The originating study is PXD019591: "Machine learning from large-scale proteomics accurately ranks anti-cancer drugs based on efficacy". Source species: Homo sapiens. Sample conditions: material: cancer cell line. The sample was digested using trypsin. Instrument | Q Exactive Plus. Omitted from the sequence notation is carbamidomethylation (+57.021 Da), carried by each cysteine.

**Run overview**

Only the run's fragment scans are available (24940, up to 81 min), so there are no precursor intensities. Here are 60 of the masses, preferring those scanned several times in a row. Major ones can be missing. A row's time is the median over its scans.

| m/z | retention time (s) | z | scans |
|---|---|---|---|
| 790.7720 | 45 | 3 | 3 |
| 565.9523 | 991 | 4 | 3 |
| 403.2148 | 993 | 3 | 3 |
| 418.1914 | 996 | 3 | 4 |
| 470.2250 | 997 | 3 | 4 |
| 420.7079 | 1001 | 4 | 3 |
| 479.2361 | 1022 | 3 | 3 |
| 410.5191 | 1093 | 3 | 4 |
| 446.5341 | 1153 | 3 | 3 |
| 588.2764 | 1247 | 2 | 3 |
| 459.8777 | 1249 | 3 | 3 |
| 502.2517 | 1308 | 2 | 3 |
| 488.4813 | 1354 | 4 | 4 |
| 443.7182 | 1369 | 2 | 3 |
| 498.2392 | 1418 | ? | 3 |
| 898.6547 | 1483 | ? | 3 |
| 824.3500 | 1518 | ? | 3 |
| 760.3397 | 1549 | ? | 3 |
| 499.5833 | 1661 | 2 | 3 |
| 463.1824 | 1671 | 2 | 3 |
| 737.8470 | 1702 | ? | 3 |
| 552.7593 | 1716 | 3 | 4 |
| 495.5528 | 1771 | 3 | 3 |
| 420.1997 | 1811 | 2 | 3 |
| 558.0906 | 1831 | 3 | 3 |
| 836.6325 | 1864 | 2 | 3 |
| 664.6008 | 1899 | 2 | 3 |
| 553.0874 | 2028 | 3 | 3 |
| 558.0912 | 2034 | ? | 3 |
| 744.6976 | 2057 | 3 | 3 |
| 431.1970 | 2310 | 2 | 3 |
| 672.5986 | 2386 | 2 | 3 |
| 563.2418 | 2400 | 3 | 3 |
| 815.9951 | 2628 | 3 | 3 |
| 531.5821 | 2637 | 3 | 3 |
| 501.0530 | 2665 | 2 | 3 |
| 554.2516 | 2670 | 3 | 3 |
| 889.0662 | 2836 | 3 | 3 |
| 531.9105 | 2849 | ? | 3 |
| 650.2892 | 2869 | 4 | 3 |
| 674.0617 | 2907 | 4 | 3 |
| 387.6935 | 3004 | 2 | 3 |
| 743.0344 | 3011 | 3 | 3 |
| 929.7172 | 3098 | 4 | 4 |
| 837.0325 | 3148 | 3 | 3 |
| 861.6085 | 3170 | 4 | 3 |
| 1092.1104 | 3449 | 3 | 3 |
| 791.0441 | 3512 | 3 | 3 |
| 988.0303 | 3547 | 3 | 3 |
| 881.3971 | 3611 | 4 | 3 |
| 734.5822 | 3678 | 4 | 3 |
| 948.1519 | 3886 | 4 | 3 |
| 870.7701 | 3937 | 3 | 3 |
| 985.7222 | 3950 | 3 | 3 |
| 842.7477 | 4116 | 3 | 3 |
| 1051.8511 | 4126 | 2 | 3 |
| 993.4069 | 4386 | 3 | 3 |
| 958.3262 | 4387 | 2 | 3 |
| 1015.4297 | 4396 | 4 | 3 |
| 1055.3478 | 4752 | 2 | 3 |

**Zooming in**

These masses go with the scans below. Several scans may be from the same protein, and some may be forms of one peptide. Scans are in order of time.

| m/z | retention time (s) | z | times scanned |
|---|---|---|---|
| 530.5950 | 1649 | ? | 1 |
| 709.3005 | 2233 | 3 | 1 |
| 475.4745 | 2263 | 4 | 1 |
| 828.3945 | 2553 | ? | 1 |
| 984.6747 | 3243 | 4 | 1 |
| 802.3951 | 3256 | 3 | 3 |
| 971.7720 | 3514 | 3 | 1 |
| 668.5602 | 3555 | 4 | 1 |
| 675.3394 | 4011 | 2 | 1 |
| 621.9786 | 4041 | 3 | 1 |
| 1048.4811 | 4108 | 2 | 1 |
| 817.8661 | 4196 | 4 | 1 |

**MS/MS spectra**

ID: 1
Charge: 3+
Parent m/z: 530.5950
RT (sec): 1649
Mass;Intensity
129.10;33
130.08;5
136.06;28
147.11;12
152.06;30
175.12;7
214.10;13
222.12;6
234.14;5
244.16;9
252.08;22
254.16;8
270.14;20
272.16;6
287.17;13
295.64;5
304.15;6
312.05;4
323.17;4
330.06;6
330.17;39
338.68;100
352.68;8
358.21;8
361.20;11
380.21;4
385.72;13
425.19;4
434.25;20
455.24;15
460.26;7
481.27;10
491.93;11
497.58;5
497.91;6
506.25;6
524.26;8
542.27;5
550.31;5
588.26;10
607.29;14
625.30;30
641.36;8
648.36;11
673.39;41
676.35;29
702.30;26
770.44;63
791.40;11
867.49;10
Peak annotations: 129.10 y1-H2O, 130.08 y1-NH3, 147.11 y1, 234.14 y2, 254.16 b2, 385.72 y7++, 434.25 y8++, 455.24 b4, 524.26 b5-H2O, 542.27 b5, 625.30 y11++, 673.39 y6, 770.44 y7, 867.49 y8
Likeliest peptide: RPSNST[Phospho]PPPTQLSK
ID confidence: favoured, 80%
Other contenders: RPS[Phospho]NSTPPPTQLSK - outside chance, 10%; RPSNS[Phospho]TPPPTQLSK - outside chance, 5%
The fragments leave the site open.
Source protein: Serine/threonine-protein phosphatase 2A 56 kDa regulatory subunit delta isoform (PPP2R5D, Q14738)

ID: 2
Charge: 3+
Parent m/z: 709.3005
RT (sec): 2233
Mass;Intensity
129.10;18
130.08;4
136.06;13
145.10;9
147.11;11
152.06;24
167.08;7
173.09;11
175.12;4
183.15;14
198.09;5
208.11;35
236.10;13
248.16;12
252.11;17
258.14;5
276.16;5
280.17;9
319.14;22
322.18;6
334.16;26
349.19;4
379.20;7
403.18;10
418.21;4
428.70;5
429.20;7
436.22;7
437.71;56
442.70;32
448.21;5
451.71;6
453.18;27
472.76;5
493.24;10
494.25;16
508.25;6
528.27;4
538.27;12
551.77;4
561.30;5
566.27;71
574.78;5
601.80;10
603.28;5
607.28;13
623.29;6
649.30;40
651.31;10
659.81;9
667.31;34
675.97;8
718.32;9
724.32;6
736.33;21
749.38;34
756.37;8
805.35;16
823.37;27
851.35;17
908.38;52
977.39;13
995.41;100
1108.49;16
Peak annotations: 129.10 y1-H2O, 147.11 y1, 248.16 y2, 252.11 b2, 258.14 LSG internal, 334.16 b6++, 379.20 y3, 453.18 b4, 493.24 y4, 538.27 a5, 566.27 b5, 603.28 y11++, 607.28 y5, 649.30 b6-H2O, 667.31 b6, 718.32 y6-H2O, 736.33 y6, 823.37 b8-H3PO4, 851.35 y7, 908.38 y8, 977.39 y9-H2O, 995.41 y9, 1108.49 y10
Likeliest peptide: HNSNITSS[Phospho]PLSGDENNMTK
ID confidence: favoured, 70%
Other contenders: HNSNITS[Phospho]SPLSGDENNMTK - outside chance, 30%
The fragments leave the site open.
Source protein: Rho GTPase-activating protein 11A (ARHGAP11A, Q6P4F7)

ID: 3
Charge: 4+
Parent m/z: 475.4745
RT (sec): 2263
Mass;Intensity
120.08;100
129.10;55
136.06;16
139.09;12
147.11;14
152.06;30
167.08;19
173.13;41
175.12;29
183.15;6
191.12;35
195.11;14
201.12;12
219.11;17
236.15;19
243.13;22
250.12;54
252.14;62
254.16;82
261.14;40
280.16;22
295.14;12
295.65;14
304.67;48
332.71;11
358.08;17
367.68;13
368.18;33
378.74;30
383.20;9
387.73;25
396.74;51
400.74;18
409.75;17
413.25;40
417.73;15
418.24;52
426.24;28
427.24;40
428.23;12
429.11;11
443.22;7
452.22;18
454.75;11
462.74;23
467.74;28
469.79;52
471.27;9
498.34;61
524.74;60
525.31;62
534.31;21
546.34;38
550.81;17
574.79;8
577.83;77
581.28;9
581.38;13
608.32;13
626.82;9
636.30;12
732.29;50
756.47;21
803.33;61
Peak annotations: 175.12 y1, 236.15 b2-H2O, 254.16 b2, 378.74 y7++, 383.20 b3, 413.25 y8-H3PO4++, 418.24 y4, 452.22 b4-H3PO4, 469.79 y9-H3PO4++, 534.31 y10-H3PO4++, 546.34 y5, 574.79 y10-NH3++, 577.83 y11-H3PO4++, 626.82 y11++, 636.30 b6-H3PO4, 756.47 y7
Likeliest peptide: RPES[Phospho]PSEIS[Phospho]PIKGSVR
ID confidence: secure, 99%
Source protein: Wings apart-like protein homolog (WAPL, Q7Z5K2)

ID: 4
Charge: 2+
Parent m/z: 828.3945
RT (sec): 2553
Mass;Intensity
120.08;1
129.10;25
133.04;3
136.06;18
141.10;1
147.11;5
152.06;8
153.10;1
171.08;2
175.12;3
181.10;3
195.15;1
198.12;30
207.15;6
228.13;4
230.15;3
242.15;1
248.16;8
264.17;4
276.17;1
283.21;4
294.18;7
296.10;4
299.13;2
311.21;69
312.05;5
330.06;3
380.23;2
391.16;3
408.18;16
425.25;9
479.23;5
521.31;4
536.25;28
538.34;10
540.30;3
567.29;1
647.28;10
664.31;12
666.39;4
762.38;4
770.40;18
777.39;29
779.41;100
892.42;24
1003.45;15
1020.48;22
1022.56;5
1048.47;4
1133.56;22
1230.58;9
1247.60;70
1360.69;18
Peak annotations: 129.10 y1-H2O, 133.04 Imm-C(cam), 147.11 y1, 198.12 b2-H3PO4, 228.13 IN internal, 230.15 y2-H2O, 242.15 LQ internal, 248.16 y2, 296.10 b2, 311.21 b3-H3PO4, 391.16 y3-NH3, 425.25 b4-H3PO4, 479.23 y4, 536.25 y5, 538.34 b5-H3PO4, 540.30 b10-H3PO4++, 567.29 y10++, 647.28 y6-NH3, 664.31 y6, 666.39 b6-H3PO4, 777.39 y7, 779.41 parent-H3PO4++, 892.42 y8, 1003.45 y9-NH3, 1020.48 y9, 1022.56 b9-H3PO4, 1133.56 y10, 1230.58 b11-H2O, 1247.60 y11, 1360.69 y12
Likeliest peptide: S[Phospho]KINLQDLQGACTK
ID confidence: secure, 99%
Source protein: 3-hydroxy-3-methylglutaryl-coenzyme A reductase (HMGCR, P04035)

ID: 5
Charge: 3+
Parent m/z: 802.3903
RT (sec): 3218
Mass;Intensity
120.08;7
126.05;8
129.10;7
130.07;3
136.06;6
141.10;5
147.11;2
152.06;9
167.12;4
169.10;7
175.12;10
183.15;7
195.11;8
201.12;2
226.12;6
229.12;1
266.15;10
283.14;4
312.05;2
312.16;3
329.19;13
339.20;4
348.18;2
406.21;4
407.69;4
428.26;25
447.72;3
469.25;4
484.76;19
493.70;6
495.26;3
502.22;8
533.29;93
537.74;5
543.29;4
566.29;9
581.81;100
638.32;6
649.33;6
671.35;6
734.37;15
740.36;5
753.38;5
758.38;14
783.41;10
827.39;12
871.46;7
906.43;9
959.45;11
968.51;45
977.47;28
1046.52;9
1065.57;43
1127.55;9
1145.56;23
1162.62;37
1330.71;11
Peak annotations: 141.10 PA-CO internal, 167.12 PP-CO internal, 169.10 PA internal, 175.12 y1, 195.11 PP internal, 201.12 LS internal, 226.12 PAG internal, 266.15 PPA internal, 312.16 y3-NH3, 329.19 y3, 428.26 y4, 484.76 y9++, 495.26 PPAGTA internal, 533.29 y10++, 543.29 y5, 581.81 y11++, 638.32 PPLSQD internal, 671.35 y6, 758.38 y7, 871.46 y8, 906.43 b11-H3PO4, 968.51 y9, 977.47 b12-H3PO4, 1065.57 y10, 1145.56 b14-H3PO4, 1162.62 y11, 1330.71 y13
Likeliest peptide: GDGVT[Phospho]PPAGTAAPAPPPLSQDVPGR
ID confidence: probable, 90%
Other contenders: GDGVTPPAGT[Phospho]AAPAPPPLSQDVPGR - outside chance, 10%
The fragments leave the site open.
Source protein: Isoform 2 of Histone-lysine N-methyltransferase EHMT2 (EHMT2, Q96KQ7-2) (or a close relative)

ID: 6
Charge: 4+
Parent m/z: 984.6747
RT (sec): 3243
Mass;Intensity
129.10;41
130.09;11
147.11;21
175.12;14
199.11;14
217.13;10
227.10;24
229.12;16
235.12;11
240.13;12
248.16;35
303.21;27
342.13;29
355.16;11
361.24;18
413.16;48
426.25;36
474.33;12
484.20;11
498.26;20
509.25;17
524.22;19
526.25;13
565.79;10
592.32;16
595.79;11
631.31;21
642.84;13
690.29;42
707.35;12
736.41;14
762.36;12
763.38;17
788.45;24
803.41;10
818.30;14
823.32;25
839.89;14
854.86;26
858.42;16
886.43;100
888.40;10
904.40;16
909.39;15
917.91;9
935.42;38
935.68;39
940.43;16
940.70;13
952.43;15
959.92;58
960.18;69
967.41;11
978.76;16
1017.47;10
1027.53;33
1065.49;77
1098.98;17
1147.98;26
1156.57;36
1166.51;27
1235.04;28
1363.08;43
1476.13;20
Peak annotations: 129.10 y1-H2O, 130.09 y1-NH3, 147.11 y1, 199.11 PE-CO internal, 227.10 PE internal, 248.16 y2, 342.13 DPE internal, 355.16 PQE internal, 361.24 y3, 426.25 b4-H3PO4, 474.33 y4, 484.20 PQEE internal, 524.22 b4, 642.84 y10++, 690.29 b6-H3PO4, 707.35 y11++, 736.41 y6, 854.86 b15-H3PO4++, 952.43 y15++, 960.18 parent-H3PO4++++, 1027.53 y8, 1065.49 y17++, 1156.57 y9, 1166.51 y19++, 1235.04 y20++
Likeliest peptide: VTRS[Phospho]PS[Phospho]PVPQEEHSDPEMTEEEKEYQMMLLTK
ID confidence: probable, 85%
Other contenders: VT[Phospho]RSPS[Phospho]PVPQEEHSDPEMTEEEKEYQMMLLTK - outside chance, 10%
The fragments leave the site open.
Source protein: Arginine/serine-rich protein PNISR (PNISR, Q8TF01)

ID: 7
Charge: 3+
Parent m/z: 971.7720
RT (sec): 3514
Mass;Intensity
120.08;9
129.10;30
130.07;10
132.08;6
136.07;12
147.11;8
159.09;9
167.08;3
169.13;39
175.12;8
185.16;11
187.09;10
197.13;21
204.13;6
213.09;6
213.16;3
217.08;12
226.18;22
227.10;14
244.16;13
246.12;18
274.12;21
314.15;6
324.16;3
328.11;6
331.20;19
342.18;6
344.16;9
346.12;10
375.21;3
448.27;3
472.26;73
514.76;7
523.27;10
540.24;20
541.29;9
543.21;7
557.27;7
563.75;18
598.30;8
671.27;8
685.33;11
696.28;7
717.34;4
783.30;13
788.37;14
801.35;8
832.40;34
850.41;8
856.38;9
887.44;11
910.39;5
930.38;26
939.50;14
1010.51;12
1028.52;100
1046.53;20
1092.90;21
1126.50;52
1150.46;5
Peak annotations: 120.08 Imm-F, 129.10 y1-H2O, 147.11 y1, 159.09 Imm-W, 169.13 PV-CO internal, 197.13 PV internal, 217.08 SE internal, 246.12 a2, 274.12 b2, 328.11 SEE-H2O internal, 346.12 SEE internal, 375.21 y3, 472.26 y4, 514.76 y10-H3PO4++, 543.21 PSDNE internal, 563.75 y10++, 598.30 y6-H3PO4, 696.28 y6, 783.30 y7, 801.35 b7-H2O, 832.40 y8-H3PO4, 930.38 y8, 1028.52 y10-H3PO4, 1126.50 y10
Likeliest peptide: SWSEESLKPSDNEQGLPVFSGS[Phospho]PPMK
ID confidence: probable, 90%
Source protein: BCL-6 corepressor (BCOR, Q6W2J9)

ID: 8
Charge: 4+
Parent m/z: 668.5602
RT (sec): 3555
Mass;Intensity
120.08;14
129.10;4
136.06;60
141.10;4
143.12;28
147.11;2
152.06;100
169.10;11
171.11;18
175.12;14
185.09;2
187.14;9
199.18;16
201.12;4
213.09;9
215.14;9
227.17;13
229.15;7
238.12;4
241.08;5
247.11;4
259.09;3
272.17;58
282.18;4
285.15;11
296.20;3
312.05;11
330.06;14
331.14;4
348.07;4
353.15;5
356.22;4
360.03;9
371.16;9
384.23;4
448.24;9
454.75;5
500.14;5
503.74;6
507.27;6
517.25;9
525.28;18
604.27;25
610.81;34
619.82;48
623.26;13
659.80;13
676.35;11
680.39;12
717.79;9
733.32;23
Peak annotations: 120.08 Imm-F, 143.12 a2, 171.11 b2, 175.12 y1, 272.17 y2, 282.18 PAL internal, 285.15 b3, 371.16 PDGT internal, 384.23 PASK internal, 454.75 y9-H3PO4++, 503.74 y9++, 525.28 y5-H3PO4, 623.26 y5, 717.79 y13++
Likeliest peptide: GLNPDGTPALSTLGGFS[Phospho]PASKPSS[Phospho]PR
ID confidence: favoured, 70%
Other contenders: GLNPDGTPALSTLGGFS[Phospho]PASKPS[Phospho]SPR - outside chance, 5%; GLNPDGT[Phospho]PALSTLGGFSPASKPSS[Phospho]PR - outside chance, 5%; anything else - outside chance, 20%
The fragments leave the site open.
Source protein: Cyclin-L1 (CCNL1, Q9UK58)

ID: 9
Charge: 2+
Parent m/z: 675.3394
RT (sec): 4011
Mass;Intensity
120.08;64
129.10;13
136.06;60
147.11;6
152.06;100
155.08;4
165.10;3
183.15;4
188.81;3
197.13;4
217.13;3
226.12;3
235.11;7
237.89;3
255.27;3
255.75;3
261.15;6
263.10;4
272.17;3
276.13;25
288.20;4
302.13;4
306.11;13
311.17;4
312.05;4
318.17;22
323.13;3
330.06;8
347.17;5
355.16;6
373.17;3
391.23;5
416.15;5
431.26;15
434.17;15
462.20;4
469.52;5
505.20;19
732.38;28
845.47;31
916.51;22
Peak annotations: 120.08 Imm-F, 129.10 y1-H2O, 147.11 y1, 261.15 y2, 276.13 FQ internal, 302.13 SDV internal, 306.11 b2, 318.17 y3, 347.17 FQA internal, 416.15 b3-H2O, 431.26 y4, 434.17 b3, 505.20 b4, 732.38 y7, 845.47 y8, 916.51 y9
Likeliest peptide: [Carbamyl]-DFQAISDVIGNK
ID confidence: favoured, 80%
Other contenders: anything else - outside chance, 20%
Source protein: REST corepressor 1 (RCOR1, Q9UKL0), if the peptide is right

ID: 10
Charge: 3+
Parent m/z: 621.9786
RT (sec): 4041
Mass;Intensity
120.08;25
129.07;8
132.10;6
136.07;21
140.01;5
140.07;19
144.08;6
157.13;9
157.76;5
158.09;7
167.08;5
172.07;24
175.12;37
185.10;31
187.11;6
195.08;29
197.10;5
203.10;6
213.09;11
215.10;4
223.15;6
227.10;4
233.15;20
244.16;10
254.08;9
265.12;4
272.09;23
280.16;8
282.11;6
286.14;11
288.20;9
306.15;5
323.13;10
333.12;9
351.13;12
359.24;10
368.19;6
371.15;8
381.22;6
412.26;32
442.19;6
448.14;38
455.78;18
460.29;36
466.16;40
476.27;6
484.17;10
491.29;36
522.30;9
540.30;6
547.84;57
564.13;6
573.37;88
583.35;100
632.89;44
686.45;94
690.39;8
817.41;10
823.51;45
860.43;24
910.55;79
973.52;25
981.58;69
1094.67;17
Peak annotations: 158.09 y1-NH3, 175.12 y1, 187.11 DV-CO internal, 203.10 a2, 213.09 b2-H2O, 215.10 DV internal, 286.14 DVA internal, 288.20 y2, 359.24 y3, 412.26 y7++, 455.78 y8++, 460.29 y4, 491.29 y9++, 547.84 y10++, 573.37 y5, 583.35 y11++, 632.89 y12++, 686.45 y6, 690.39 y13++, 817.41 y15++, 823.51 y7, 910.55 y8, 981.58 y9, 1094.67 y10
Likeliest peptide: ETS[Phospho]SDVALASHILTALR
ID confidence: uncertain, 50%
Other contenders: ETSS[Phospho]DVALASHILTALR - outside chance, 30%; ET[Phospho]SSDVALASHILTALR - outside chance, 20%
The fragments leave the site open.
Source protein: DNA fragmentation factor subunit alpha (DFFA, O00273)

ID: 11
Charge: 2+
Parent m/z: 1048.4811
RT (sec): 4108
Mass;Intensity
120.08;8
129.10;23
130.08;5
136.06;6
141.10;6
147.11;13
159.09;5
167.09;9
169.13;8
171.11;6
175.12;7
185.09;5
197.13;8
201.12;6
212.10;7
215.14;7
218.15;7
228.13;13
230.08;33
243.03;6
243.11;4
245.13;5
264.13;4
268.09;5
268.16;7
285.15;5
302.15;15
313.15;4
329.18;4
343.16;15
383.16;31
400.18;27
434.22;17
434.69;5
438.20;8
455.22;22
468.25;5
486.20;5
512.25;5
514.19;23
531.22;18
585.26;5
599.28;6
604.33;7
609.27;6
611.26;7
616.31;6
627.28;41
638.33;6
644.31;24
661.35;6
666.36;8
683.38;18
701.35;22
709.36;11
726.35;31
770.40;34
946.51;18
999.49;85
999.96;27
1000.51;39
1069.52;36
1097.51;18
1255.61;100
Peak annotations: 129.10 y1-H2O, 130.08 y1-NH3, 147.11 y1, 159.09 Imm-W, 171.11 LG internal, 201.12 y2-NH3, 212.10 PN internal, 218.15 y2, 228.13 NL internal, 230.08 b2, 243.11 NQ internal, 285.15 NLG internal, 302.15 LGM internal, 329.18 y3-H2O, 343.16 b3, 383.16 b4-NH3, 400.18 b4, 434.22 y4, 514.19 b5-NH3, 531.22 b5, 627.28 b6-NH3, 644.31 b6, 661.35 y6, 726.35 b7-NH3, 999.49 parent-H3PO4++, 1000.51 y9, 1069.52 y10-H3PO4, 1255.61 y11-H3PO4
Likeliest peptide: DNLGMLVWS[Phospho]PNQNLSEAK
ID confidence: secure, 98%
Source protein: REST corepressor 1 (RCOR1, Q9UKL0)

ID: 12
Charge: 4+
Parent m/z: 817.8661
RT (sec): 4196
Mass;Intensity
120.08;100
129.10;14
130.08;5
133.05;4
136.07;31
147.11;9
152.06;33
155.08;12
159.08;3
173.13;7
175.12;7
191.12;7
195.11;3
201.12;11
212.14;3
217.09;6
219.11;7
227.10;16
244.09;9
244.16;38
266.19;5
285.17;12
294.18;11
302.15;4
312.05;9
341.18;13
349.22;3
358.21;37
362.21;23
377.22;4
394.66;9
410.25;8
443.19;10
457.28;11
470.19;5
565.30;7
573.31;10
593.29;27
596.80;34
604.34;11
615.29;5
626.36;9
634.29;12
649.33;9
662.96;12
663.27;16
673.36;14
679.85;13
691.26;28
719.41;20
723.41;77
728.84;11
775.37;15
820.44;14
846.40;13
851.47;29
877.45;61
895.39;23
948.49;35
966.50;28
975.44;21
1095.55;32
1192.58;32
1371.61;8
Peak annotations: 120.08 Imm-F, 129.10 y1-H2O, 130.08 y1-NH3, 147.11 y1, 191.12 AF-CO internal, 219.11 AF internal, 244.09 DQ internal, 244.16 y2, 341.18 y3-NH3, 358.21 y3, 410.25 b4-H3PO4, 457.28 y4, 573.31 b5-H3PO4, 604.34 y5, 673.36 y6-H3PO4, 679.85 b12-H3PO4++, 728.84 b12++, 775.37 b7-H3PO4, 820.44 y7-H3PO4, 846.40 b15-H3PO4++, 877.45 y8-H3PO4, 895.39 b15++, 948.49 y9-H3PO4, 975.44 y8, 1095.55 y10-H3PO4
Likeliest peptide: ARLS[Phospho]YSDKNLIDSMDQSAFAGFS[Phospho]FVNPK
ID confidence: probable, 85%
Other contenders: ARLSYS[Phospho]DKNLIDSMDQSAFAGFS[Phospho]FVNPK - outside chance, 10%
The fragments leave the site open.
Source protein: Protein kinase C delta type (PRKCD, Q05655)

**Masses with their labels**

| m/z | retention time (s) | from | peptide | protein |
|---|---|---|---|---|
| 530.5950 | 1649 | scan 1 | RPSNST[Phospho]PPPTQLSK (site uncertain) | PPP2R5D |
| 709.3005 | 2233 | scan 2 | HNSNITSS[Phospho]PLSGDENNMTK (site uncertain) | ARHGAP11A |
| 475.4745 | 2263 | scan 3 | RPES[Phospho]PSEIS[Phospho]PIKGSVR | WAPL |
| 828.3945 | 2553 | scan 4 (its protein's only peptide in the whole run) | S[Phospho]KINLQDLQGACTK | HMGCR (rests on one peptide) |
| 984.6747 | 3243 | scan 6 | VTRS[Phospho]PS[Phospho]PVPQEEHSDPEMTEEEKEYQMMLLTK (site uncertain) | PNISR |
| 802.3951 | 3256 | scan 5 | GDGVT[Phospho]PPAGTAAPAPPPLSQDVPGR (site uncertain) | EHMT2 (or a close relative) |
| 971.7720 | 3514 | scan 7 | SWSEESLKPSDNEQGLPVFSGS[Phospho]PPMK | BCOR |
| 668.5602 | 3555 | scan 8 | GLNPDGTPALSTLGGFS[Phospho]PASKPSS[Phospho]PR (site uncertain) | CCNL1 |
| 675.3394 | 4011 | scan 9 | [Carbamyl]-DFQAISDVIGNK (uncertain) | RCOR1, if the peptide is right |
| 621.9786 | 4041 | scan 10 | ETS[Phospho]SDVALASHILTALR (site uncertain) | DFFA |
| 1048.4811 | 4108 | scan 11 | DNLGMLVWS[Phospho]PNQNLSEAK | RCOR1 |
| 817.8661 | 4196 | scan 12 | ARLS[Phospho]YSDKNLIDSMDQSAFAGFS[Phospho]FVNPK (site uncertain) | PRKCD |